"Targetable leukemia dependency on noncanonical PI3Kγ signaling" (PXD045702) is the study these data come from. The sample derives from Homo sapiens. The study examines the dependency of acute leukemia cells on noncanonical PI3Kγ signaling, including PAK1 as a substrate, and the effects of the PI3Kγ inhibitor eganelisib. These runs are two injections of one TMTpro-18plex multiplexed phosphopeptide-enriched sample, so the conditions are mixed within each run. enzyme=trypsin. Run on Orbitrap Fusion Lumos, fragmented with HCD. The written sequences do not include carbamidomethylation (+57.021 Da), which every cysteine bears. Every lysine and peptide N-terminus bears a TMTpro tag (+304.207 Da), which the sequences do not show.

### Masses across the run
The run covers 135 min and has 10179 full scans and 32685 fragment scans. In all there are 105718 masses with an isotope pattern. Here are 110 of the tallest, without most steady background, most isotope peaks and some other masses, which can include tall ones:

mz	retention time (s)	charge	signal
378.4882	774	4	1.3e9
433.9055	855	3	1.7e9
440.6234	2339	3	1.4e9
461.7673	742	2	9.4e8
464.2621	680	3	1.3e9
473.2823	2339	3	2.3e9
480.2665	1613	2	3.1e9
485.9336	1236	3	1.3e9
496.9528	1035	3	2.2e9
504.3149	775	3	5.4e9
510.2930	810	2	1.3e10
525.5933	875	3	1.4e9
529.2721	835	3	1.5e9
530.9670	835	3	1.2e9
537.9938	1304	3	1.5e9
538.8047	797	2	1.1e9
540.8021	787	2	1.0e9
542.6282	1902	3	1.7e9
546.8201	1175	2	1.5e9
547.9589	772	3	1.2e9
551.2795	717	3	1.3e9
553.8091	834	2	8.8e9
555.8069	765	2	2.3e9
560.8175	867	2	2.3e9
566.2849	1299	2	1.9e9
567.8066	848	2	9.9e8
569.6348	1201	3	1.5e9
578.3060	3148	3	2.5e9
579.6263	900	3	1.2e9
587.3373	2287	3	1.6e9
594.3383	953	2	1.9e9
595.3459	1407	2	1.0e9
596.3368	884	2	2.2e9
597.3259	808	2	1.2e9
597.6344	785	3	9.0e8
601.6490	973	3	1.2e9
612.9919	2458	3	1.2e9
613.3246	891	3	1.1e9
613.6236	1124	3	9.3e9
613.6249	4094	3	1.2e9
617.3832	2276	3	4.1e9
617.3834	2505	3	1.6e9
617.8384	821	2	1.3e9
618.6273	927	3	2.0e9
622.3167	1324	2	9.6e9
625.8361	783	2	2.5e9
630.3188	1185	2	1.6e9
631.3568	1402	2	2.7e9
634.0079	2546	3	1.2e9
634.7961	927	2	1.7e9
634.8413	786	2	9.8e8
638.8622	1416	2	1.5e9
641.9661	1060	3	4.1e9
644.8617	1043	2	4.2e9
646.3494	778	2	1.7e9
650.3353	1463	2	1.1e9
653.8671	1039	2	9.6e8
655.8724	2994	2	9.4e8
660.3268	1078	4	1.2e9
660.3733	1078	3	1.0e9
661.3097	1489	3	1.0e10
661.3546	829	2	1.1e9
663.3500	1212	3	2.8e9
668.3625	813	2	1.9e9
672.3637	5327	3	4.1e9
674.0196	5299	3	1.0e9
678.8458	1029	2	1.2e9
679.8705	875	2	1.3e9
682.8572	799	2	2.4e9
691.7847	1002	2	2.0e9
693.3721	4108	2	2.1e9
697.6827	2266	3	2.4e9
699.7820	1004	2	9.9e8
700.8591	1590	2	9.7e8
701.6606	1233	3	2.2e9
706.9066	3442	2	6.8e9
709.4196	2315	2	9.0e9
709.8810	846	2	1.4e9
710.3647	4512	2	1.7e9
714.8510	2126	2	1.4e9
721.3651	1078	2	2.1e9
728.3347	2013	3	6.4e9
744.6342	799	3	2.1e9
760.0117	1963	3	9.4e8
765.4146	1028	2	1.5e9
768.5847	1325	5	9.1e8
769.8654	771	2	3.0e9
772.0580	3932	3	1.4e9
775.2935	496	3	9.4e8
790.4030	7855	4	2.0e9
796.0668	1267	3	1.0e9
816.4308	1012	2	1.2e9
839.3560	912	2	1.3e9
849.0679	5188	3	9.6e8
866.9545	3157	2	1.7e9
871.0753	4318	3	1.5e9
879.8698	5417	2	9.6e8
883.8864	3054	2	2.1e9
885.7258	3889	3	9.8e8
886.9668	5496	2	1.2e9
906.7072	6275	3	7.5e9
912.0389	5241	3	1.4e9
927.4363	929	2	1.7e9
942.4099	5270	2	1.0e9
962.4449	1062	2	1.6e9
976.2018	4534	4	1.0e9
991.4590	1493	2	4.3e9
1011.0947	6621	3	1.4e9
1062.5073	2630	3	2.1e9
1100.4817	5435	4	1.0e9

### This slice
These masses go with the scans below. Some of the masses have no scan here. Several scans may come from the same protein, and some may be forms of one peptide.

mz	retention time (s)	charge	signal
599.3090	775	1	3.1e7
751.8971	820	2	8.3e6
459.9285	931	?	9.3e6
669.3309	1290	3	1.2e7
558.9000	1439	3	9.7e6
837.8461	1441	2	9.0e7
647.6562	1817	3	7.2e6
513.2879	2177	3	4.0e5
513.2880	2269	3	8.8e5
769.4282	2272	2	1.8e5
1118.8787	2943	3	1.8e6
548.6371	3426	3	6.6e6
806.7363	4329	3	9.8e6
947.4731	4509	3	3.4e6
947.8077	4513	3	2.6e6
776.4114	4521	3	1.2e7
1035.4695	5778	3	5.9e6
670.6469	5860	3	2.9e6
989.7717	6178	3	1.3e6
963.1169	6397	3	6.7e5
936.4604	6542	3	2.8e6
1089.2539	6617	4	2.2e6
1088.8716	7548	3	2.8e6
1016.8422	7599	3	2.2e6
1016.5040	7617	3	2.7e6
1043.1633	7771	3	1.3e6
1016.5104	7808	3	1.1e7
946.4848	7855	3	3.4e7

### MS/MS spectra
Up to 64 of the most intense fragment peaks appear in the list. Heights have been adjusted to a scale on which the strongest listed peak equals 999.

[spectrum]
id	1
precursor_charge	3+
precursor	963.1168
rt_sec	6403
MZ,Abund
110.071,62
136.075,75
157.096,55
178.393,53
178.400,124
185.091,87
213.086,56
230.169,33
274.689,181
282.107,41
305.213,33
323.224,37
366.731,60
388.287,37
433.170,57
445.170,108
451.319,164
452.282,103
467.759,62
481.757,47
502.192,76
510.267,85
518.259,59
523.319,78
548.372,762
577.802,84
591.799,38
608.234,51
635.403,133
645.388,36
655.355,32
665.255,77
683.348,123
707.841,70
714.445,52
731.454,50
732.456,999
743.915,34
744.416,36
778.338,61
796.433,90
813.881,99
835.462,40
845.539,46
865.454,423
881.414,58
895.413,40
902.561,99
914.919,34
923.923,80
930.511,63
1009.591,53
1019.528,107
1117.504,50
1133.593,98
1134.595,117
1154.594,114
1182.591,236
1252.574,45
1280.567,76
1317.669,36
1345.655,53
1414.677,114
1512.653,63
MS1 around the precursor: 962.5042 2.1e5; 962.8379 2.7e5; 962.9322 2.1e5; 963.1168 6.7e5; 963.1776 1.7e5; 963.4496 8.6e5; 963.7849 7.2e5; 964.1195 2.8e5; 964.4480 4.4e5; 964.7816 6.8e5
Suggested sequence: FACLS[Phospho]PGYYS[Phospho]PDYGLPSPK
Match confidence: probable, 95%
Other possibilities: FACLS[Phospho]PGYYSPDY[Phospho]GLPSPK - unlikely, 5%
From: Ankyrin repeat domain-containing protein 11 (ANKRD11, Q6UB99)
Fragment ions (top candidate): {"y4": 732.456, "y2": 548.372, "b5-H3PO4": 865.454, "b8-H3PO4": 1182.591, "y2^2": 274.689, "y1": 451.319, "y3": 635.403, "b3": 683.348, "b7-H3PO4": 1019.528, "b1": 452.282, "y6": 902.561, "b4": 796.433, "internal PS": 185.091, "b2": 523.319, "b8": 1280.567, "imm. Y": 136.075, "b10-H3PO4": 1512.653, "y4^2": 366.731, "internal PDYG": 433.170, "internal PD": 213.086, "internal PS-CO": 157.096, "b9-H3PO4": 1345.655, "y4-H2O": 714.445, "b7": 1117.504, "y5": 845.539, "a8": 1252.574, "cleaved tag": 305.213, "a3": 655.355}

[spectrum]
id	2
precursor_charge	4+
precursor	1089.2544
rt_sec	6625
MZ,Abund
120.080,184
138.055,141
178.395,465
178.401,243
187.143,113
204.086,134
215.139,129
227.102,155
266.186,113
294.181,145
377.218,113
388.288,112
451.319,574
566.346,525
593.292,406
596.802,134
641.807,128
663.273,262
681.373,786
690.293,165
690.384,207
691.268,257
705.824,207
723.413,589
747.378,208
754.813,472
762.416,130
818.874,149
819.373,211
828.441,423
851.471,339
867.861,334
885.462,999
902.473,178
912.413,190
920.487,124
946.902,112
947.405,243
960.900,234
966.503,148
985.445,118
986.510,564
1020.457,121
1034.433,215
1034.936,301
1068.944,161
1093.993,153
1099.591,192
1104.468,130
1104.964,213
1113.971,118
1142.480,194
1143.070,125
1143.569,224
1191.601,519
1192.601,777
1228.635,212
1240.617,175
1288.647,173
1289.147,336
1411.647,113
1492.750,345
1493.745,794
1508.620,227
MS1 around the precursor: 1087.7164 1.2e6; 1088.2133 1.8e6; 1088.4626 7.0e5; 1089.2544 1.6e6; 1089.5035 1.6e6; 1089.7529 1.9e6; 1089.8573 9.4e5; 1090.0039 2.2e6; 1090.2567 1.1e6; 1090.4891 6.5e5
Suggested sequence: RNDS[Phospho]YTEEEPEWFSAGPTSQSETIELTGFDDK
Match confidence: possible, 50%
Other possibilities: RNDSYT[Phospho]EEEPEWFSAGPTSQSETIELTGFDDK - possible, 40%
From: Eukaryotic translation initiation factor 4E transporter (EIF4ENIF1, Q9NRA8)
Fragment ions (top candidate): {"y5": 885.462, "y3": 681.373, "y1": 451.319, "y6": 986.510, "y2": 566.346, "b9^2": 754.813, "y4": 828.441, "b11^2": 867.861, "b13^2+i": 1034.936, "b12^2": 960.900, "b9": 1508.620, "b13^2": 1034.433, "b15-NH3^2": 1104.964, "y8": 1228.635, "b11-H3PO4^2+i": 819.373, "b3": 690.384, "b9-H3PO4^2": 705.824, "y7": 1099.591, "imm. F": 120.080, "b8^2": 690.293, "b14-H2O^2": 1068.944, "internal EP": 227.102, "b11-H3PO4^2": 818.874, "b6-NH3": 1104.468, "internal TI": 215.139, "b13-H3PO4^2": 985.445, "internal TI-CO": 187.143}

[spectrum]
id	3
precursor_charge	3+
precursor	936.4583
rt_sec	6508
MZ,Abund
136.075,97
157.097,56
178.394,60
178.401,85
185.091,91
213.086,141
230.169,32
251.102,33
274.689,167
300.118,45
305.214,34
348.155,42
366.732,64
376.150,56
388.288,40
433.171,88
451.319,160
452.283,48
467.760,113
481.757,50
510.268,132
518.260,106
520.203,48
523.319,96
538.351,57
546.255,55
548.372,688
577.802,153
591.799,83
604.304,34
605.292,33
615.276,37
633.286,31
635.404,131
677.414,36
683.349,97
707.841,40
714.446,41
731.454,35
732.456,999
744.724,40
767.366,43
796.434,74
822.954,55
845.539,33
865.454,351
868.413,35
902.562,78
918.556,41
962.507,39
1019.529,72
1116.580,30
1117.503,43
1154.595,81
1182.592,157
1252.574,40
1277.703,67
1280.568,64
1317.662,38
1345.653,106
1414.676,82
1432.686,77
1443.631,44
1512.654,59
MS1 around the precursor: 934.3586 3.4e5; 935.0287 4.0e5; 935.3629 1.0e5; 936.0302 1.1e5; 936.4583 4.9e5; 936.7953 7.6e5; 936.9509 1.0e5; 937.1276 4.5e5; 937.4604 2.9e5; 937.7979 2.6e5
Compared with scan 1, this peptide measures about 79.98 Da lighter. Shared peaks include scan 1's y1, y2, y2^2, y3, y4, y4^2, y5 and y6.
Suggested sequence: FACLS[Phospho]PGYYSPDYGLPSPK
Match confidence: confident, 99%
From: Ankyrin repeat domain-containing protein 11 (ANKRD11, Q6UB99)
Fragment ions: {"y4": 732.456, "y2": 548.372, "b5-H3PO4": 865.454, "y2^2": 274.689, "y1": 451.319, "b8-H3PO4": 1182.592, "internal PD": 213.086, "y3": 635.404, "b9-H3PO4": 1345.653, "imm. Y": 136.075, "b3": 683.349, "b2": 523.319, "internal SP": 185.091, "internal PDYG": 433.171, "y6": 902.562, "b10-H3PO4": 1432.686, "b4": 796.434, "b7-H3PO4": 1019.529, "y9": 1277.703, "b8": 1280.568, "y4^2": 366.732, "b10-H2O": 1512.654, "internal PDY": 376.150, "internal SP-CO": 157.097, "internal PDYGL": 546.255, "b1": 452.283, "internal SPD": 300.118, "b9": 1443.631, "b7": 1117.503, "internal YSP": 348.155, "y4-H2O": 714.446, "a8": 1252.574, "b6-H3PO4": 962.507, "cleaved tag": 305.214, "y5": 845.539, "internal YS": 251.102}

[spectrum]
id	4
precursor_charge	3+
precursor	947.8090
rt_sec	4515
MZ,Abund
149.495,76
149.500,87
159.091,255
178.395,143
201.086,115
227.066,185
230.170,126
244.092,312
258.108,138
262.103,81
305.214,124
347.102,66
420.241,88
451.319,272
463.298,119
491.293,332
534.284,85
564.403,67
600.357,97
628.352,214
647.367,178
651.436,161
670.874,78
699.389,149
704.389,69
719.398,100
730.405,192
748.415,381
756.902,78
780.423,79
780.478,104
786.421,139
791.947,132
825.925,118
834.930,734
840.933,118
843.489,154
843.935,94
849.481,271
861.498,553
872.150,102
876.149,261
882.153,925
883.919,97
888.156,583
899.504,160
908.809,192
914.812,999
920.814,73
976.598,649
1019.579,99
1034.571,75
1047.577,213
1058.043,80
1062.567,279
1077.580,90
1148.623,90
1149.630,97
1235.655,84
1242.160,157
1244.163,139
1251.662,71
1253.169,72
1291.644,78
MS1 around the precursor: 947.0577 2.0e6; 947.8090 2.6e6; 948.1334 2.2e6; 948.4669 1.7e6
Suggested sequence: WHASLYPAS[Phospho]GRSS[Phospho]PVESLK via the M+1 peak
Match confidence: possible, 50%
Other possibilities: WHASLYPASGRS[Phospho]S[Phospho]PVESLK via the M+1 peak - possible, 45%; WHASLYPAS[Phospho]GRS[Phospho]SPVESLK via the M+1 peak - unlikely, 5%
From: Eukaryotic translation initiation factor 4E transporter (EIF4ENIF1, Q9NRA8)
Fragment ions (top candidate): {"parent-H3PO4^3": 914.812, "y6": 976.598, "b1": 491.293, "b6": 1062.567, "y1": 451.319, "imm. W": 159.091, "b2": 628.352, "y3": 651.436, "b5": 899.504, "b3": 699.389, "b4": 786.421, "cleaved tag": 305.214, "a1": 463.298, "y13-H3PO4^2": 840.933, "y4": 780.478, "a2": 600.357, "b13-H3PO4^2": 883.919, "y17-H3PO4^2": 1058.043, "b11-H3PO4^2": 756.902, "a6": 1034.571, "y2": 564.403}

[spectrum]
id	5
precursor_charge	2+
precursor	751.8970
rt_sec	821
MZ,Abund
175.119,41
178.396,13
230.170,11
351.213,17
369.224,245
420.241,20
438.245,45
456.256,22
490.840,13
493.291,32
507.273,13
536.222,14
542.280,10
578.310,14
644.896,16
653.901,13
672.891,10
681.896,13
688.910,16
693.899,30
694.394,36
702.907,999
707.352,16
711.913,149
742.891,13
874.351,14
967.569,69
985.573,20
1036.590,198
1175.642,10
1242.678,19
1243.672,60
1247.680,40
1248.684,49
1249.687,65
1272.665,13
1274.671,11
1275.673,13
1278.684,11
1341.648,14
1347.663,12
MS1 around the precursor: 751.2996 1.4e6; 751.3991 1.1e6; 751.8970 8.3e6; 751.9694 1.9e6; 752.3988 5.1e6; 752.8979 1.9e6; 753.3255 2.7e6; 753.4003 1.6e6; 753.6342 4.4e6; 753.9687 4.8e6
Suggested sequence: DKDS[Phospho]PPR
Match confidence: confident, 98%
From: Ankyrin repeat domain-containing protein 11 (ANKRD11, Q6UB99)
Fragment ions: {"parent-H3PO4^2": 702.907, "y3": 369.224, "b4-H3PO4": 1036.590, "b3": 967.569, "y4-H3PO4": 438.245, "y1": 175.119, "y6-H3PO4^2": 493.291, "y6-H3PO4": 985.573, "b1": 420.241, "y3-H2O": 351.213, "y4": 536.222, "parent-H2O^2": 742.891, "y6^2": 542.280}

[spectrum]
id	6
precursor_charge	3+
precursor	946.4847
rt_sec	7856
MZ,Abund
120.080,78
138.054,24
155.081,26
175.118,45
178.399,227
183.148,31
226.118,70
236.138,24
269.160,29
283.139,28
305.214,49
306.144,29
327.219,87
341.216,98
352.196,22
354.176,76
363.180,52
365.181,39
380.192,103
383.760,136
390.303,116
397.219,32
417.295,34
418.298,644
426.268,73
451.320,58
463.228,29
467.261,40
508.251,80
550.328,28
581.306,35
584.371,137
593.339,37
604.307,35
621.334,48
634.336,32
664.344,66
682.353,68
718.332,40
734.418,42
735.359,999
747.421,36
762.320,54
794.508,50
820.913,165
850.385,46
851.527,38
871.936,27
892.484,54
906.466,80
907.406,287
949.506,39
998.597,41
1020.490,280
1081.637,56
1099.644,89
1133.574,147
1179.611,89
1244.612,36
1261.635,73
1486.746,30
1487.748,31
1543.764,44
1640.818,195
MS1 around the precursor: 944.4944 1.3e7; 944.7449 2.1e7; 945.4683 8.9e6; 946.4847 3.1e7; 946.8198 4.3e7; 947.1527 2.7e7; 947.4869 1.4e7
Suggested sequence: IPS[Phospho]PIGFTPGPQQLLGDPFQGMR
Match confidence: confident, 99%
From: Eukaryotic translation initiation factor 4E transporter (EIF4ENIF1, Q9NRA8)
Fragment ions: {"y6": 735.359, "b1": 418.298, "y8": 907.406, "y9": 1020.490, "y15": 1640.818, "y15^2": 820.913, "y10": 1133.574, "b3-H3PO4": 584.371, "a1": 390.303, "internal PGPQ": 380.192, "b8-H3PO4": 1099.644, "b8-H2O": 1179.611, "internal PGPQQ": 508.251, "imm. F": 120.080, "internal PQQ": 354.176, "y11": 1261.635, "internal PQ": 226.118, "b3": 682.353, "b3-H2O": 664.344, "b5": 892.484, "y3": 363.180, "b5-H3PO4": 794.508, "cleaved tag": 305.214, "internal PGPQQL": 621.334, "y7": 850.385, "y1": 175.118, "y14": 1543.764, "b7-H3PO4": 998.597, "y6-NH3": 718.332, "internal PQQL": 467.261, "b6": 949.506, "b6-H3PO4": 851.527, "y11-NH3": 1244.612, "y13+i": 1487.748, "y13": 1486.746, "internal GFT": 306.144, "internal GPQ": 283.139, "internal PG": 155.081}

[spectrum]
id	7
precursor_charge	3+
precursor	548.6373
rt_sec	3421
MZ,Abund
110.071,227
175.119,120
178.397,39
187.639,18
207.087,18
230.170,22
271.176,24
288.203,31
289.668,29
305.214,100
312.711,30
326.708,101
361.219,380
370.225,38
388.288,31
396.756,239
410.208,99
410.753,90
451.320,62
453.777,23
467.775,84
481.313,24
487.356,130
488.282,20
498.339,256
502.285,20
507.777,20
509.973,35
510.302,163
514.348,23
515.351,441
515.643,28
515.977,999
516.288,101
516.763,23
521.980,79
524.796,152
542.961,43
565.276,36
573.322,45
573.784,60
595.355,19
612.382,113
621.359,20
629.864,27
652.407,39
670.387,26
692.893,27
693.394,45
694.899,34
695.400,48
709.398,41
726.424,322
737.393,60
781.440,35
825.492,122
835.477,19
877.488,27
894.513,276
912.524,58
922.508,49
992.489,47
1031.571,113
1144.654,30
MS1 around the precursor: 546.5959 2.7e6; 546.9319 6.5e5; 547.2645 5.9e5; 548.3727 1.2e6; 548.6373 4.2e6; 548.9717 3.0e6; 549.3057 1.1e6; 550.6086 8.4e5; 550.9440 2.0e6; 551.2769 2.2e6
Suggested sequence: PLHS[Phospho]VNNPILR
Match confidence: confident, 99%
From: MAP kinase-activated protein kinase 5 (MAPKAPK5, Q8IW41)
Fragment ions: {"parent-H3PO4^3": 515.977, "b2": 515.351, "b4-H3PO4^2": 361.219, "y6": 726.424, "y8-H3PO4": 894.513, "y4": 498.339, "imm. H": 110.071, "b7-H3PO4^2": 524.796, "a2": 487.356, "y7": 825.492, "y1": 175.119, "y5": 612.382, "y9-H3PO4": 1031.571, "y9-H3PO4^2": 516.288, "b3^2": 326.708, "cleaved tag": 305.214, "b4^2": 410.208, "b5-H3PO4^2": 410.753, "b6-H3PO4^2": 467.775, "b7^2": 573.784, "y8": 992.489, "b8-H3PO4^2": 573.322, "parent-NH3^3": 542.961, "y6-NH3": 709.398, "b3": 652.407, "y9^2": 565.276, "y2": 288.203, "y10-H3PO4": 1144.654, "b9-H3PO4^2": 629.864, "y4-NH3": 481.313, "y2-NH3": 271.176, "b6^2": 516.763, "y5-NH3": 595.355}

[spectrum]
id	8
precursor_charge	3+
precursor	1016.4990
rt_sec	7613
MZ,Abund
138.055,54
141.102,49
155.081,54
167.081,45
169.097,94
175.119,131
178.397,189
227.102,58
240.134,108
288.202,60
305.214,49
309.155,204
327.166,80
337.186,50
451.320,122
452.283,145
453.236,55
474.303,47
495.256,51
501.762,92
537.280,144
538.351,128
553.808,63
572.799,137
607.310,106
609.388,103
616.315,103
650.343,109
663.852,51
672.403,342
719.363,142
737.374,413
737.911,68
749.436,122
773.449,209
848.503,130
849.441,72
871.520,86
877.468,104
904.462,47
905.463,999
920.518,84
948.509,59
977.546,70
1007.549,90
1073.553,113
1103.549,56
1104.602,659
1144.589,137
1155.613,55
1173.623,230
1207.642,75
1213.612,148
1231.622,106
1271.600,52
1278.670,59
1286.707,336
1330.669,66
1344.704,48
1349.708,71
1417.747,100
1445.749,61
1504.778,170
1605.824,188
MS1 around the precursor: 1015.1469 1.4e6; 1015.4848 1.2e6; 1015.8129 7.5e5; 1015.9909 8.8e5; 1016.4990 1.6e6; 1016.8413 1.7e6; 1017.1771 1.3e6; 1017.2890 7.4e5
Suggested sequence: GNSSSPAPAASITSMLS[Phospho]PSFTPTSVIR
Match confidence: probable, 90%
From: Eukaryotic translation initiation factor 4E transporter (EIF4ENIF1, Q9NRA8)
Fragment ions: {"b7": 905.463, "y10": 1104.602, "b5": 737.374, "y6": 672.403, "y12-H3PO4": 1286.707, "y11-H3PO4": 1173.623, "y7": 773.449, "y15-H3PO4": 1605.824, "y14-H3PO4": 1504.778, "b11-H2O": 1213.612, "b5-H2O": 719.363, "b10": 1144.589, "y1": 175.119, "b9": 1073.553, "b4": 650.343, "internal APA": 240.134, "b11": 1231.622, "a7": 877.468, "y13-H3PO4": 1417.747, "internal PA": 169.097, "y9": 1007.549, "y8": 920.518, "internal PAAS": 327.166, "b13": 1445.749, "y2": 288.202, "y11": 1271.600, "internal PAPAAS": 495.256, "internal PAPA": 337.186, "internal PA-CO": 141.102, "cleaved tag": 305.214, "b12": 1344.704, "y4": 474.303}

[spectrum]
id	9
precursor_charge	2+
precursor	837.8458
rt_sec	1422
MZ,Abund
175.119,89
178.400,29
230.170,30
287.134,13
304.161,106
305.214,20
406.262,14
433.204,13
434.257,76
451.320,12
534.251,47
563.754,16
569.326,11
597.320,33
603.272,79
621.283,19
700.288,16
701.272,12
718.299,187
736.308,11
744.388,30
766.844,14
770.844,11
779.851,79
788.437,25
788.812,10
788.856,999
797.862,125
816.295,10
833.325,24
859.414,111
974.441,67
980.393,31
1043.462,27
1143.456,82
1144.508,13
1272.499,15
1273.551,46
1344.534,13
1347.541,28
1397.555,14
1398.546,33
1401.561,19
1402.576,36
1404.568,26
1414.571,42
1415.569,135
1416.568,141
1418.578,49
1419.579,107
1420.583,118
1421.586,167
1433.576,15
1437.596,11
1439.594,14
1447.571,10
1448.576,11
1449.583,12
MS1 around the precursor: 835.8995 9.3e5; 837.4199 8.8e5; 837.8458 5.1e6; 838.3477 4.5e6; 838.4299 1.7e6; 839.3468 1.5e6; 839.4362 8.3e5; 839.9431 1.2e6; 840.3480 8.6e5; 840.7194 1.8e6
Suggested sequence: EYFDDS[Phospho]TEER
Match confidence: confident, 99%
From: Serum response factor-binding protein 1 (SRFBP1, Q8NEF9)
Fragment ions: {"parent-H3PO4^2": 788.856, "y6-H3PO4": 718.299, "b4": 859.414, "y2": 304.161, "y1": 175.119, "y9-H3PO4": 1143.456, "y5-H3PO4": 603.272, "b1": 434.257, "b5": 974.441, "y4": 534.251, "b8-H3PO4": 1273.551, "b2": 597.320, "y8-H3PO4": 980.393, "b3": 744.388, "b6-H3PO4": 1043.462, "y7-H3PO4": 833.325, "cleaved tag": 305.214, "a1": 406.262, "b7-H3PO4": 1144.508, "y2-NH3": 287.134, "y3": 433.204, "a2": 569.326}

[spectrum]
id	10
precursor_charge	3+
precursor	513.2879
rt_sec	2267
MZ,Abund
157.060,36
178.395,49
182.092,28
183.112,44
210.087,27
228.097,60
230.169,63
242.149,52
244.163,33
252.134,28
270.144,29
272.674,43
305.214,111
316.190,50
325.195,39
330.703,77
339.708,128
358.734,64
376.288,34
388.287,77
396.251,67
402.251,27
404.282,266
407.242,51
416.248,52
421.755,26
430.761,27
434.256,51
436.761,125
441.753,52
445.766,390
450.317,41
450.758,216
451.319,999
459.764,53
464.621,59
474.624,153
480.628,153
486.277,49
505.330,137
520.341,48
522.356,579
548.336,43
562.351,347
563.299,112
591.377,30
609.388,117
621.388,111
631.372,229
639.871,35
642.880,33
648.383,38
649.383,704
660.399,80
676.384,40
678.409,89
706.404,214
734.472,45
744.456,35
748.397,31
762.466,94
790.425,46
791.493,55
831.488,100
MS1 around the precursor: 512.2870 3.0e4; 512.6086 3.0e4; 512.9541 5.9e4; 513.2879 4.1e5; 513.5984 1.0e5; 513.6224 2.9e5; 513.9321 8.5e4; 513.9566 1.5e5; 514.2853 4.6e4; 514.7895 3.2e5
Suggested sequence: VTGSLS[Phospho]SAK
Match confidence: confident, 98%
From: Flap endonuclease 1 (FEN1, P39748)
Fragment ions: {"y1": 451.319, "b4": 649.383, "y2": 522.356, "b3": 562.351, "b1": 404.282, "b4-H2O": 631.372, "parent-H3PO4^3": 480.628, "b2": 505.330, "y4-H3PO4^2": 339.708, "y3": 609.388, "cleaved tag": 305.214, "a4": 621.388, "b6-H3PO4": 831.488, "b5": 762.466, "y4-H3PO4": 678.409, "y5-H3PO4^2": 396.251, "y5-H3PO4": 791.493, "a5": 734.472, "b5-H2O": 744.456, "a1": 376.288, "y3-H2O": 591.377}

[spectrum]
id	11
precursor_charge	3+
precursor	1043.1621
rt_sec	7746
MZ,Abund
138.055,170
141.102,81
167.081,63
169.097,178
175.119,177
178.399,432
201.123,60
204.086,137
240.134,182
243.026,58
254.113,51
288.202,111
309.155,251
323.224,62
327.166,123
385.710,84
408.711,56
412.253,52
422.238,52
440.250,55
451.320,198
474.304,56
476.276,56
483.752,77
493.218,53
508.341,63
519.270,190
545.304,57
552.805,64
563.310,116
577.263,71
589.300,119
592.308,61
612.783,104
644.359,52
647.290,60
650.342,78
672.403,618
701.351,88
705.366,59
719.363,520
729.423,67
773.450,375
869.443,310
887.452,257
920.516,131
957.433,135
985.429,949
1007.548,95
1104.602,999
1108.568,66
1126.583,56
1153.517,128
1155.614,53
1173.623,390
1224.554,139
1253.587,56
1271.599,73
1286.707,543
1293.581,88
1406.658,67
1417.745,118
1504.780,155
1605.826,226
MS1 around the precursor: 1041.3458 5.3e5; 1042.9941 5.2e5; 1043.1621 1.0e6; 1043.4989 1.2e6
Relative to scan 8, the neutral mass is about 79.99 Da heavier. Shared peaks include that scan's y2, y4, y6, y7, y8, y9, y10 and y11. Shifted by that mass: that scan's b9 to 1153.517, b10 to 1224.554.
Suggested sequence: GNSSS[Phospho]PAPAASITSMLS[Phospho]PSFTPTSVIR
Match confidence: confident, 98%
From: Eukaryotic translation initiation factor 4E transporter (EIF4ENIF1, Q9NRA8)
Fragment ions: {"y10": 1104.602, "b7": 985.429, "y6": 672.403, "y12-H3PO4": 1286.707, "b5-H3PO4": 719.363, "y11-H3PO4": 1173.623, "y7": 773.450, "b7-H3PO4": 887.452, "y15-H3PO4": 1605.826, "internal APA": 240.134, "internal PA": 169.097, "y1": 175.119, "y14-H3PO4": 1504.780, "b10": 1224.554, "a7": 957.433, "y8": 920.516, "b9": 1153.517, "internal PAAS": 327.166, "y13-H3PO4": 1417.745, "b3": 563.310, "y2": 288.202, "y9": 1007.548, "b11-H2O": 1293.581, "internal PA-CO": 141.102, "b4": 650.342, "y11": 1271.599, "b12-H2O": 1406.658, "y10^2": 552.805, "internal SI": 201.123, "b3-H2O": 545.304, "y4": 474.304, "y11-H2O": 1253.587, "b10-H3PO4": 1126.583, "b2": 476.276, "internal PAASI": 440.250}

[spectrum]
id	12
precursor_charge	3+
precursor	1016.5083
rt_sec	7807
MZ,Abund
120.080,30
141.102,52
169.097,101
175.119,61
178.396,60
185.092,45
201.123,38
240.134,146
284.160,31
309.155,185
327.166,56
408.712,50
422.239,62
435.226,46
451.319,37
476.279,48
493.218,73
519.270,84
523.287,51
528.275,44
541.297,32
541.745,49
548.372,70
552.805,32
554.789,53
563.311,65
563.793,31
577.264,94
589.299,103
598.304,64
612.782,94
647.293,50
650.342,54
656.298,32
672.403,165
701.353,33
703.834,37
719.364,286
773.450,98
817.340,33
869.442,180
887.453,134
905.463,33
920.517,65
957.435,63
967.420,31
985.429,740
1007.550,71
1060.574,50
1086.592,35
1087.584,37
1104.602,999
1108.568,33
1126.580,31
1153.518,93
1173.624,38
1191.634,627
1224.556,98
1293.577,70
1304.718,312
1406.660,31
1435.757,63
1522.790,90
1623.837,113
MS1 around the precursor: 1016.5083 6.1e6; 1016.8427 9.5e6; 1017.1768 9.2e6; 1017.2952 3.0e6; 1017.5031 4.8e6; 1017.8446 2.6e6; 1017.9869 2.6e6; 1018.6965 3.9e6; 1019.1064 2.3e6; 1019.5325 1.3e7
The same precursor as scan 8, but 3 min later. A modification may sit on another residue here, which would move the fragments between the two sites. Recurring here: scan 8's b4, y1, y6, y7, y8, y9 and y10.
Suggested sequence: GNSSS[Phospho]PAPAASITSMLSPSFTPTSVIR
Match confidence: confident, 98%
From: Eukaryotic translation initiation factor 4E transporter (EIF4ENIF1, Q9NRA8)
Fragment ions: {"y10": 1104.602, "b7": 985.429, "y11": 1191.634, "y12": 1304.718, "b5-H3PO4": 719.364, "y6": 672.403, "internal APA": 240.134, "b7-H3PO4": 887.453, "y15": 1623.837, "internal PA": 169.097, "b10": 1224.556, "y7": 773.450, "b9": 1153.518, "y14": 1522.790, "y9": 1007.550, "b11-H2O": 1293.577, "b3": 563.311, "y8": 920.517, "a7": 957.435, "y13": 1435.757, "y1": 175.119, "internal PAAS": 327.166, "b4": 650.342, "internal PA-CO": 141.102, "b2": 476.279, "internal SP": 185.092, "y11-H2O": 1173.624, "internal SI": 201.123, "y10-NH3": 1087.584, "y10-H2O": 1086.592, "b5": 817.340, "y10^2": 552.805, "internal PAASIT": 541.297, "b12-H2O": 1406.660, "b7-H2O": 967.420, "b10-H3PO4": 1126.580, "imm. F": 120.080}

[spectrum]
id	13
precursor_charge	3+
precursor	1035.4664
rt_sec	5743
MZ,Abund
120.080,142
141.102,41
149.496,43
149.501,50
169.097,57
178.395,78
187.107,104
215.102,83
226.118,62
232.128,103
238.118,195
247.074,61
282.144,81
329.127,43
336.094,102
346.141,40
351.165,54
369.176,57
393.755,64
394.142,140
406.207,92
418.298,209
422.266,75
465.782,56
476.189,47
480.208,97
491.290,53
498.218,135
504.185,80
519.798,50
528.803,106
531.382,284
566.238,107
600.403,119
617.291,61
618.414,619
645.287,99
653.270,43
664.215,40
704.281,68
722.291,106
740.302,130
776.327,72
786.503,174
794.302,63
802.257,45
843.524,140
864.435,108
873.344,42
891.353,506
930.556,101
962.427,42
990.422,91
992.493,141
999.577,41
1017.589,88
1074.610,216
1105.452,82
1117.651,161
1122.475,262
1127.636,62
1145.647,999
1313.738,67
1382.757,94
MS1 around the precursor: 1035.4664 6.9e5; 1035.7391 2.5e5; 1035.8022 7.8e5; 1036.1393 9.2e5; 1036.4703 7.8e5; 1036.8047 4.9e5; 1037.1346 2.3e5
Suggested sequence: LLSPAGSSGAPAS[Phospho]PACSSPPSSEFMDVN
Match confidence: possible, 55%
Other possibilities: LLSPAGSSGAPASPACSS[Phospho]PPSSEFMDVN - unlikely, 25%; LLSPAGSSGAPASPACS[Phospho]SPPSSEFMDVN - unlikely, 5%
From: Ubiquitin carboxyl-terminal hydrolase 11 (USP11, P51784)
Fragment ions (top candidate): {"b10": 1145.647, "b3": 618.414, "b2": 531.382, "y10": 1122.475, "b9": 1074.610, "b1": 418.298, "b5": 786.503, "a10": 1117.651, "imm. F": 120.080, "b6": 843.524, "internal FMD": 394.142, "internal PPSSE": 498.218, "b3-H2O": 600.403, "y2": 232.128, "internal PAS[Phospho]": 336.094, "b7": 930.556, "internal PPSSEF": 645.287, "b13-H3PO4": 1382.757, "b8": 1017.589, "y2-NH3": 215.102, "y10-NH3": 1105.452, "internal SPP": 282.144, "internal PAS[Phospho]PA": 504.185, "b12": 1313.738, "b10-H2O": 1127.636, "internal PAG": 226.118, "internal MD": 247.074, "internal SSPP": 369.176, "internal PA": 169.097, "internal PAC": 329.127, "internal PA-CO": 141.102, "b8-H2O": 999.577, "internal PAS[Phospho]PAC": 664.215, "internal MDV": 346.141}

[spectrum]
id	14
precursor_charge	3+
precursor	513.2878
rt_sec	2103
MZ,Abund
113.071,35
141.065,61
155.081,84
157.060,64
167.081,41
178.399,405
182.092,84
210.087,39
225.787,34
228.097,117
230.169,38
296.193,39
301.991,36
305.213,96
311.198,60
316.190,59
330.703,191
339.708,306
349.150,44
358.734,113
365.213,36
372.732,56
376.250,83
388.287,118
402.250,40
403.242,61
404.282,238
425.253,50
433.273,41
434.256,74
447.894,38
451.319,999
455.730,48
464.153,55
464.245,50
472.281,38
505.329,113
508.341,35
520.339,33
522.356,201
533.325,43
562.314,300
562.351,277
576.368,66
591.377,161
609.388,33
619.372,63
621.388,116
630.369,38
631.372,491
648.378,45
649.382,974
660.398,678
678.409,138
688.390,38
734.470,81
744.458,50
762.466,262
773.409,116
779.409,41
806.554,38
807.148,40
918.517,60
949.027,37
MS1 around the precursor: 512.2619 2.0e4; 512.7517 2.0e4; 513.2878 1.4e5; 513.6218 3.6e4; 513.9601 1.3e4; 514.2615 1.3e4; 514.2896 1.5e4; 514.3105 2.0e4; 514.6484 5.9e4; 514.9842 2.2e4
The same precursor as scan 10, but 3 min earlier. A modification may sit on another residue here, which would move the fragments between the two sites. The peaks in common include scan 10's b1, b2, b3, b4, b5, y1 and y2.
Suggested sequence: VTGSLSS[Phospho]AK
Match confidence: probable, 90%
Other possibilities: VTGSLS[Phospho]SAK - unlikely, 5%
From: Flap endonuclease 1 (FEN1, P39748)
Fragment ions (top candidate): {"y1": 451.319, "b4": 649.382, "b4-H2O": 631.372, "y4-H3PO4^2": 339.708, "b3": 562.351, "b5": 762.466, "b1": 404.282, "y2": 522.356, "y3-H3PO4": 591.377, "y4-H3PO4": 678.409, "a4": 621.388, "b2": 505.329, "cleaved tag": 305.213, "a5": 734.470, "b7-H3PO4": 918.517, "b5-H2O": 744.458, "y3-H3PO4^2": 296.193}

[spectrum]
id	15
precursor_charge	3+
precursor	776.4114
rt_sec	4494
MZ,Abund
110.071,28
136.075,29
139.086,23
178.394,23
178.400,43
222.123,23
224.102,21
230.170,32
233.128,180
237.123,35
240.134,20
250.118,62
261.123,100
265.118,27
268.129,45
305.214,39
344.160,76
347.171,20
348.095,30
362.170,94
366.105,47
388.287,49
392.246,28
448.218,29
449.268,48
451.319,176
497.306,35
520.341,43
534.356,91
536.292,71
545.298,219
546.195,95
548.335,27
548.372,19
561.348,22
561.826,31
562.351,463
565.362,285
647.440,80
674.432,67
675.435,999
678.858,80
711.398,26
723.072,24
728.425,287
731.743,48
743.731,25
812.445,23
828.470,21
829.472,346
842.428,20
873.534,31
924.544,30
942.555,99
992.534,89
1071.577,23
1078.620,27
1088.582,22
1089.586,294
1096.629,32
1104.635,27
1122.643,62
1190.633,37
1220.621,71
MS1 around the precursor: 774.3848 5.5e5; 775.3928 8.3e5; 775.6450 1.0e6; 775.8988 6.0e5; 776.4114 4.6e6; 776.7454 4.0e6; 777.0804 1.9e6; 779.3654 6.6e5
Suggested sequence: SGIIPTS[Phospho]PTPYTYNK
Match confidence: confident, 98%
From: MAP kinase-activated protein kinase 5 (MAPKAPK5, Q8IW41)
Fragment ions: {"b4": 675.435, "b3": 562.351, "y4": 829.472, "y6": 1089.586, "y3": 728.425, "y2": 565.362, "y6^2": 545.298, "internal PY-CO": 233.128, "y1": 451.319, "internal PY": 261.123, "b7-H3PO4": 942.555, "internal TPY": 362.170, "a3": 534.356, "y5": 992.534, "y9-H3PO4^2": 678.858, "a4": 647.440, "internal TPY-H2O": 344.160, "y6-H2O^2": 536.292, "b9-H2O": 1220.621, "b2": 449.268, "internal PTS[Phospho]": 366.105, "cleaved tag": 305.214, "y7": 1190.633, "internal YT-CO": 237.123, "b6": 873.534, "internal PTS[Phospho]-H2O": 348.095, "imm. Y": 136.075, "b1": 392.246, "y2-NH3": 548.335, "internal YT": 265.118, "y3-NH3": 711.398, "y6-H2O": 1071.577, "y4-NH3": 812.445}

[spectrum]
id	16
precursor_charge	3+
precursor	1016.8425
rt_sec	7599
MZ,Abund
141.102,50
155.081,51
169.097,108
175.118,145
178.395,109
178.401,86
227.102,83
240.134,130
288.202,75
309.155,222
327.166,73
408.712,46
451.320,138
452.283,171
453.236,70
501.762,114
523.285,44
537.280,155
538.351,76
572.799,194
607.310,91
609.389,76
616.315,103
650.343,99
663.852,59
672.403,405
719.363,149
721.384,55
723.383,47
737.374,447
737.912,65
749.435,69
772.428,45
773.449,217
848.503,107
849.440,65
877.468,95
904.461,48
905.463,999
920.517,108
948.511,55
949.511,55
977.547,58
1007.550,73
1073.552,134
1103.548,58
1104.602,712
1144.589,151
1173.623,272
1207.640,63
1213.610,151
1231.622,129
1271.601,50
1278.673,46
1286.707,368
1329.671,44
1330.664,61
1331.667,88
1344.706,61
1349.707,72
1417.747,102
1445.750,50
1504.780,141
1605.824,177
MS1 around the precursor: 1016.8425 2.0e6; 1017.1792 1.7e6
Suggested sequence: GNSSSPAPAASITSMLS[Phospho]PSFTPTSVIR via the M+1 peak
Match confidence: confident, 99%
From: Eukaryotic translation initiation factor 4E transporter (EIF4ENIF1, Q9NRA8)
Fragment ions: {"b7": 905.463, "y10": 1104.602, "b5": 737.374, "y6": 672.403, "y12-H3PO4": 1286.707, "y11-H3PO4": 1173.623, "y7": 773.449, "y15-H3PO4": 1605.824, "b10": 1144.589, "b11-H2O": 1213.610, "b5-H2O": 719.363, "y1": 175.118, "y14-H3PO4": 1504.780, "b9": 1073.552, "internal APA": 240.134, "b11": 1231.622, "y8": 920.517, "internal PA": 169.097, "y13-H3PO4": 1417.747, "b4": 650.343, "a7": 877.468, "y2": 288.202, "internal PAAS": 327.166, "y9": 1007.550, "b12": 1344.706, "b13": 1445.750, "y11": 1271.601, "internal PA-CO": 141.102}

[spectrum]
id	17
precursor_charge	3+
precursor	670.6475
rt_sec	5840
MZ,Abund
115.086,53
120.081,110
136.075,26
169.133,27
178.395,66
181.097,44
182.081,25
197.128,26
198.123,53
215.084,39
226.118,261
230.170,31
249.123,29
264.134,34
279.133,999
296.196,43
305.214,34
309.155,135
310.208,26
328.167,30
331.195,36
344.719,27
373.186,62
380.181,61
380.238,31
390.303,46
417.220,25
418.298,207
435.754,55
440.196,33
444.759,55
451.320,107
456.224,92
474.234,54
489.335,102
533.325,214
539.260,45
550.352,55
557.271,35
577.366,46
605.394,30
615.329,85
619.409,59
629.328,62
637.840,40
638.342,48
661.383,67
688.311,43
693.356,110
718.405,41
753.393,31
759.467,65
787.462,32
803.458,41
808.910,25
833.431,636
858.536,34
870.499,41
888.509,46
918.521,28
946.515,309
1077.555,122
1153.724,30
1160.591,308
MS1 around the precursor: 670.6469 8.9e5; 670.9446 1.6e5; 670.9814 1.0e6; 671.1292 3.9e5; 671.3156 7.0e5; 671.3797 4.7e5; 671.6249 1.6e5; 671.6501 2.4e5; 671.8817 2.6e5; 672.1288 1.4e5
Suggested sequence: IDQGDLMT[Phospho]PQFTPY
Match confidence: confident, 99%
From: MAP kinase-activated protein kinase 5 (MAPKAPK5, Q8IW41)
Fragment ions: {"y2": 279.133, "b5": 833.431, "b6": 946.515, "b8-H3PO4": 1160.591, "internal PQ": 226.118, "b2": 533.325, "b1": 418.298, "b7": 1077.555, "imm. F": 120.081, "b3": 661.383, "internal PQF": 373.186, "y3": 380.181, "internal PQFT": 474.234, "internal PQ-CO": 198.123, "a1": 390.303, "b4": 718.405, "cleaved tag": 305.214, "internal FT": 249.123, "a6": 918.521, "imm. Y": 136.075, "y1": 182.081}

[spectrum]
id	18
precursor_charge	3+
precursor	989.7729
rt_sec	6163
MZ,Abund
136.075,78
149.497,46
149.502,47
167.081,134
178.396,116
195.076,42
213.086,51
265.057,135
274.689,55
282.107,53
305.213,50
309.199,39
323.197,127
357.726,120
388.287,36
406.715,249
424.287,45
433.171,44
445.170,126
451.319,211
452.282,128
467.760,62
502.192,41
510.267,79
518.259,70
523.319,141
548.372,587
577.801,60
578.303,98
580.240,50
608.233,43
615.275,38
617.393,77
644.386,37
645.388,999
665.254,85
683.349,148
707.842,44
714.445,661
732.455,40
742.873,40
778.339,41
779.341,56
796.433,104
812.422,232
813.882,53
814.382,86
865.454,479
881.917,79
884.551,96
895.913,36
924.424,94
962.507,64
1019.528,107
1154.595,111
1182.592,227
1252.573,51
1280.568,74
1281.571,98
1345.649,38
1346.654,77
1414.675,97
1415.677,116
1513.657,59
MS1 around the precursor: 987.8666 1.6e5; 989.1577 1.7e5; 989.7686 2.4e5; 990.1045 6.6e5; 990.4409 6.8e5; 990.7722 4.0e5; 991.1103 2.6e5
Against scan 1, the neutral mass is about 79.97 Da heavier. The peaks in common include that scan's b1, b2, b3, b4, b8, y1, y2 and y2^2. Moved by the same mass, divided by the ion's charge: scan 1's y4 to 812.422, y4^2 to 406.715.
Suggested sequence: FACLS[Phospho]PGYYS[Phospho]PDYGLPS[Phospho]PK
Match confidence: probable, 90%
Other possibilities: FACLS[Phospho]PGYYSPDY[Phospho]GLPS[Phospho]PK - unlikely, 10%
From: Ankyrin repeat domain-containing protein 11 (ANKRD11, Q6UB99)
Fragment ions (top candidate): {"y4-H3PO4": 714.445, "y2": 548.372, "b5-H3PO4": 865.454, "y4^2": 406.715, "y4": 812.422, "b8-H3PO4": 1182.592, "y1": 451.319, "b3": 683.349, "b2": 523.319, "internal S[Phospho]P": 265.057, "b1": 452.282, "y4-H3PO4^2": 357.726, "b7-H3PO4": 1019.528, "b4": 796.433, "b8+i": 1281.571, "y6-H3PO4": 884.551, "imm. Y": 136.075, "y3-H3PO4": 617.393, "b8": 1280.568, "b6-H3PO4": 962.507, "y2^2": 274.689, "internal PD": 213.086, "a8": 1252.573, "cleaved tag": 305.213, "a1": 424.287, "internal PDYG": 433.171, "y3-H3PO4^2": 309.199, "b9-H3PO4": 1345.649}

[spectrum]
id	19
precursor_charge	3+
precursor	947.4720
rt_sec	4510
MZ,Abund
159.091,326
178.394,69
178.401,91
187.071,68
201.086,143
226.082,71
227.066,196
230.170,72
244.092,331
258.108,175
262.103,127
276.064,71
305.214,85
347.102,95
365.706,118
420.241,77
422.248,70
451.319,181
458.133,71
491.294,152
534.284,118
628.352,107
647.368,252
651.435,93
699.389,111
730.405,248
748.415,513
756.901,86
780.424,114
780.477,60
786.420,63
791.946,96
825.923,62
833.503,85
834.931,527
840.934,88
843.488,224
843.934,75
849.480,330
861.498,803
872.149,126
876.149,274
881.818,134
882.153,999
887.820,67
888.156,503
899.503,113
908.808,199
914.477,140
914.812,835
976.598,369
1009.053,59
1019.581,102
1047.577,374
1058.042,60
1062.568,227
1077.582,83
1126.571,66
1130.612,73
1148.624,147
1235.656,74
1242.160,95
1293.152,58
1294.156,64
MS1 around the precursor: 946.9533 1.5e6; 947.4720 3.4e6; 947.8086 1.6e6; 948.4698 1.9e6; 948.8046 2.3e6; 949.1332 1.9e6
Suggested sequence: WHASLYPASGRS[Phospho]S[Phospho]PVESLK
Match confidence: possible, 45%
Other possibilities: WHASLYPAS[Phospho]GRSS[Phospho]PVESLK - possible, 45%; WHASLYPAS[Phospho]GRS[Phospho]SPVESLK - unlikely, 5%
From: Eukaryotic translation initiation factor 4E transporter (EIF4ENIF1, Q9NRA8)
Fragment ions (top candidate): {"parent-H3PO4^3": 914.812, "y6": 976.598, "imm. W": 159.091, "b6": 1062.568, "y1": 451.319, "b1": 491.294, "b5": 899.503, "b3": 699.389, "b2": 628.352, "y3": 651.435, "y13-H3PO4^2": 840.934, "b11-H2O^2": 756.901, "cleaved tag": 305.214, "y7-NH3": 1126.571, "b4": 786.420, "y4": 780.477, "y17-H3PO4^2": 1058.042}

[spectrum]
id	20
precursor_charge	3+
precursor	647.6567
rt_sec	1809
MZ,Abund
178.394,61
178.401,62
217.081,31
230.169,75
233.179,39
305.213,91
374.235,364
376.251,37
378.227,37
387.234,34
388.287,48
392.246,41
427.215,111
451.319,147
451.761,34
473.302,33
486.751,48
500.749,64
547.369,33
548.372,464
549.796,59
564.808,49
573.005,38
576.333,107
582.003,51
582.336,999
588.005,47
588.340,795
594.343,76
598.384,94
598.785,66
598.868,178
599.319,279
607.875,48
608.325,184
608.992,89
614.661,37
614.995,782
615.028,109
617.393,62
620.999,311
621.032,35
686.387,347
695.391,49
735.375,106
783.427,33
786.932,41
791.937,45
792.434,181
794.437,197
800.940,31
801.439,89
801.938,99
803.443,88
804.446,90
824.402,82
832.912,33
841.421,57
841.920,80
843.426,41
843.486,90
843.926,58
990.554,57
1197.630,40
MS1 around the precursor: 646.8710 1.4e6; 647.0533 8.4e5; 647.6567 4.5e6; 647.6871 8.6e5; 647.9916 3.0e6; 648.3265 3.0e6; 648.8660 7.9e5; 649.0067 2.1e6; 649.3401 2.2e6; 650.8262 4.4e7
Suggested sequence: S[Phospho]PQRFPES[Phospho]PK
Match confidence: confident, 99%
From: Ankyrin repeat domain-containing protein 11 (ANKRD11, Q6UB99)
Fragment ions: {"parent-H3PO4^3": 614.995, "y2": 548.372, "y9-H3PO4^2": 686.387, "y1": 451.319, "b4^2": 427.215, "y9^2": 735.375, "cleaved tag": 305.213, "y5-H3PO4": 843.486, "b5^2": 500.749, "y3-H3PO4": 617.393, "y6-H3PO4": 990.554, "b7-H3PO4^2": 564.808, "b4-H3PO4^2": 378.227, "b5-H3PO4^2": 451.761}

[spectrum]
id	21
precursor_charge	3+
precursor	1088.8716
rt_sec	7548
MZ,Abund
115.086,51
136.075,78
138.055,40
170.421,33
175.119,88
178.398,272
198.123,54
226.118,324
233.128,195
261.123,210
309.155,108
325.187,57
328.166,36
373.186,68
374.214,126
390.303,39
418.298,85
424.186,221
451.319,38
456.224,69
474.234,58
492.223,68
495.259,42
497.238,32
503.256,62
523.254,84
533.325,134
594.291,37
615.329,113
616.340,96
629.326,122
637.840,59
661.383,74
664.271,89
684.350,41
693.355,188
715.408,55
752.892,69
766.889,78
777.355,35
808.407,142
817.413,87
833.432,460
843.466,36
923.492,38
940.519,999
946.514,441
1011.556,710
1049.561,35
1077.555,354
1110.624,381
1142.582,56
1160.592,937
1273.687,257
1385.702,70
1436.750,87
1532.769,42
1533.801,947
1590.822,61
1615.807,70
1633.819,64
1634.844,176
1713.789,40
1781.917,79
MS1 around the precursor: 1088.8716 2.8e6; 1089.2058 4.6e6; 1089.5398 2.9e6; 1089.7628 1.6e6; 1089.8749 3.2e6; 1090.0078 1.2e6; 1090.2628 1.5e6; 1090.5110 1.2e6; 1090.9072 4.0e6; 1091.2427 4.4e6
Against scan 17, this peptide measures about 1254.67 Da heavier. Recurring here: scan 17's b1, b2, b3, b5, b6 and b7. Shifted by that mass: scan 17's y1 to 1436.750 (y12 here), y2 to 1533.801 (y13 here), y3 to 1634.844 (y14 here).
Suggested sequence: IDQGDLMT[Phospho]PQFTPYYVAPQVLEAQR
Match confidence: confident, 99%
From: MAP kinase-activated protein kinase 5 (MAPKAPK5, Q8IW41)
Fragment ions: {"y8": 940.519, "y13": 1533.801, "b8-H3PO4": 1160.592, "y9": 1011.556, "b5": 833.432, "b6": 946.514, "y10": 1110.624, "b7": 1077.555, "internal PQ": 226.118, "y11": 1273.687, "internal PYY": 424.186, "internal PY": 261.123, "internal PY-CO": 233.128, "y14": 1634.844, "b2": 533.325, "y3": 374.214, "y5": 616.340, "y1": 175.119, "y12": 1436.750, "b1": 418.298, "internal PYYV": 523.254, "y15": 1781.917, "imm. Y": 136.075, "b3": 661.383, "b10-H3PO4": 1385.702, "internal PQF": 373.186, "b12-H3PO4": 1633.819, "y4": 503.256, "internal PQFT": 474.234, "internal PQV": 325.187, "y6": 715.408, "internal PQ-CO": 198.123, "b11-H3PO4": 1532.769, "b12-H2O": 1713.789, "a1": 390.303, "y8-NH3": 923.492, "internal PYYVA": 594.291, "y7": 843.466, "a7": 1049.561, "internal YYVA": 497.238}

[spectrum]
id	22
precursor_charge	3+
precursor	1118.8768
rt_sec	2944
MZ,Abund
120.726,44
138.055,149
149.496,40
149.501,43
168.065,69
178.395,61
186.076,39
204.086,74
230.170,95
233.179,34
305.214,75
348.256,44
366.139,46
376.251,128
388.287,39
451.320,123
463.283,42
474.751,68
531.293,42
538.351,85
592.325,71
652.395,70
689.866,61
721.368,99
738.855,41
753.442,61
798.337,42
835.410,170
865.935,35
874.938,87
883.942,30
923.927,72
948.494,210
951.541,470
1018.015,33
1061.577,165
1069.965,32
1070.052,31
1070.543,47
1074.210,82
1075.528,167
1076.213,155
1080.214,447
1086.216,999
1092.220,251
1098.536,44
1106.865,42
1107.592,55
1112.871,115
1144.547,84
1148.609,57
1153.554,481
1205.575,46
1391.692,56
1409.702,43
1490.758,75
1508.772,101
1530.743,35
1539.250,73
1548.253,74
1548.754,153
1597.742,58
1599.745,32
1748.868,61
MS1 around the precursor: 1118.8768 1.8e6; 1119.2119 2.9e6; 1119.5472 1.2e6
Suggested sequence: ASEENLLSSSSVPSADRDSS[Phospho]PTTNSK
Match confidence: probable, 95%
From: Eukaryotic translation initiation factor 4E transporter (EIF4ENIF1, Q9NRA8)
Fragment ions: {"parent-H3PO4^3": 1086.216, "b20-H3PO4^2": 1153.554, "y6": 951.541, "b6": 948.494, "b5": 835.410, "b18^2": 1075.528, "b7": 1061.577, "b1": 376.251, "y1": 451.320, "parent-H2O^3": 1112.871, "b12": 1508.772, "b4": 721.368, "y14-H3PO4^2": 874.938, "y2": 538.351, "b12-H2O": 1490.758, "cleaved tag": 305.214, "y14^2": 923.927, "b3": 592.325, "y3": 652.395, "y14-H3PO4": 1748.868, "y4": 753.442, "y10-H3PO4^2": 689.866, "b8": 1148.609, "b11-H2O": 1391.692, "y8-H3PO4": 1107.592, "y8": 1205.575, "a1": 348.256, "y19-H3PO4^2": 1098.536, "b11": 1409.702, "b2": 463.283, "y10^2": 738.855, "b17^2": 1018.015}

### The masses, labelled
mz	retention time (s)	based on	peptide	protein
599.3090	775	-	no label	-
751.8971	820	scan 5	DKDS[Phospho]PPR	ANKRD11
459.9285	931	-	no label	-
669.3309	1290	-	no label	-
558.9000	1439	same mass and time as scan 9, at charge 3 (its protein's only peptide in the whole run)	EYFDDS[Phospho]TEER	SRFBP1 (rests on one peptide)
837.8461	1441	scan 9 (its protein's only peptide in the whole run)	EYFDDS[Phospho]TEER	SRFBP1 (rests on one peptide)
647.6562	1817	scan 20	S[Phospho]PQRFPES[Phospho]PK	ANKRD11
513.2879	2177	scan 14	VTGSLSS[Phospho]AK (site uncertain)	FEN1
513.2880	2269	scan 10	VTGSLS[Phospho]SAK	FEN1
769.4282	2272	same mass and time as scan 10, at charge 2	VTGSLS[Phospho]SAK	FEN1
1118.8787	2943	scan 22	ASEENLLSSSSVPSADRDSS[Phospho]PTTNSK	EIF4ENIF1
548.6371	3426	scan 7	PLHS[Phospho]VNNPILR	MAPKAPK5
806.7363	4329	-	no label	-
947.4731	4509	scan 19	WHASLYPASGRS[Phospho]S[Phospho]PVESLK (site uncertain)	EIF4ENIF1
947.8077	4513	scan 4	WHASLYPAS[Phospho]GRSS[Phospho]PVESLK via the M+1 peak (site uncertain)	EIF4ENIF1
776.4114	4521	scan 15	SGIIPTS[Phospho]PTPYTYNK	MAPKAPK5
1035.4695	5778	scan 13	LLSPAGSSGAPAS[Phospho]PACSSPPSSEFMDVN (site uncertain)	USP11
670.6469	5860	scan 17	IDQGDLMT[Phospho]PQFTPY	MAPKAPK5
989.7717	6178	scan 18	FACLS[Phospho]PGYYS[Phospho]PDYGLPS[Phospho]PK (site uncertain)	ANKRD11
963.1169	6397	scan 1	FACLS[Phospho]PGYYS[Phospho]PDYGLPSPK (site uncertain)	ANKRD11
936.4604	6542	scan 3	FACLS[Phospho]PGYYSPDYGLPSPK	ANKRD11
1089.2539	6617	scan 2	RNDS[Phospho]YTEEEPEWFSAGPTSQSETIELTGFDDK (site uncertain)	EIF4ENIF1
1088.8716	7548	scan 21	IDQGDLMT[Phospho]PQFTPYYVAPQVLEAQR	MAPKAPK5
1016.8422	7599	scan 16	GNSSSPAPAASITSMLS[Phospho]PSFTPTSVIR via the M+1 peak	EIF4ENIF1
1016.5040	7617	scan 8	GNSSSPAPAASITSMLS[Phospho]PSFTPTSVIR	EIF4ENIF1
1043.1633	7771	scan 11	GNSSS[Phospho]PAPAASITSMLS[Phospho]PSFTPTSVIR	EIF4ENIF1
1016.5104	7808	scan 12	GNSSS[Phospho]PAPAASITSMLSPSFTPTSVIR	EIF4ENIF1
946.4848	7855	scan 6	IPS[Phospho]PIGFTPGPQQLLGDPFQGMR	EIF4ENIF1

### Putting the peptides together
- Scans 1, 3, 5, 18 and 20: 3 peptides of Ankyrin repeat domain-containing protein 11 (ANKRD11, Q6UB99). These scans cover residues 1506-1512, 1843-1861 and 1983-1992 of its 2663 residues.
- Scans 2, 4, 6, 8, 11, 12, 16, 19 and 22: 5 peptides of Eukaryotic translation initiation factor 4E transporter (EIF4ENIF1, Q9NRA8). These scans cover residues 66-84, 210-241, 585-607, 677-703 and 733-758 of its 985 residues.
- Scans 7, 15, 17 and 21: 4 peptides of MAP kinase-activated protein kinase 5 (MAPKAPK5, Q8IW41). These scans cover residues 175-199, 206-220 and 351-361 of its 473 residues.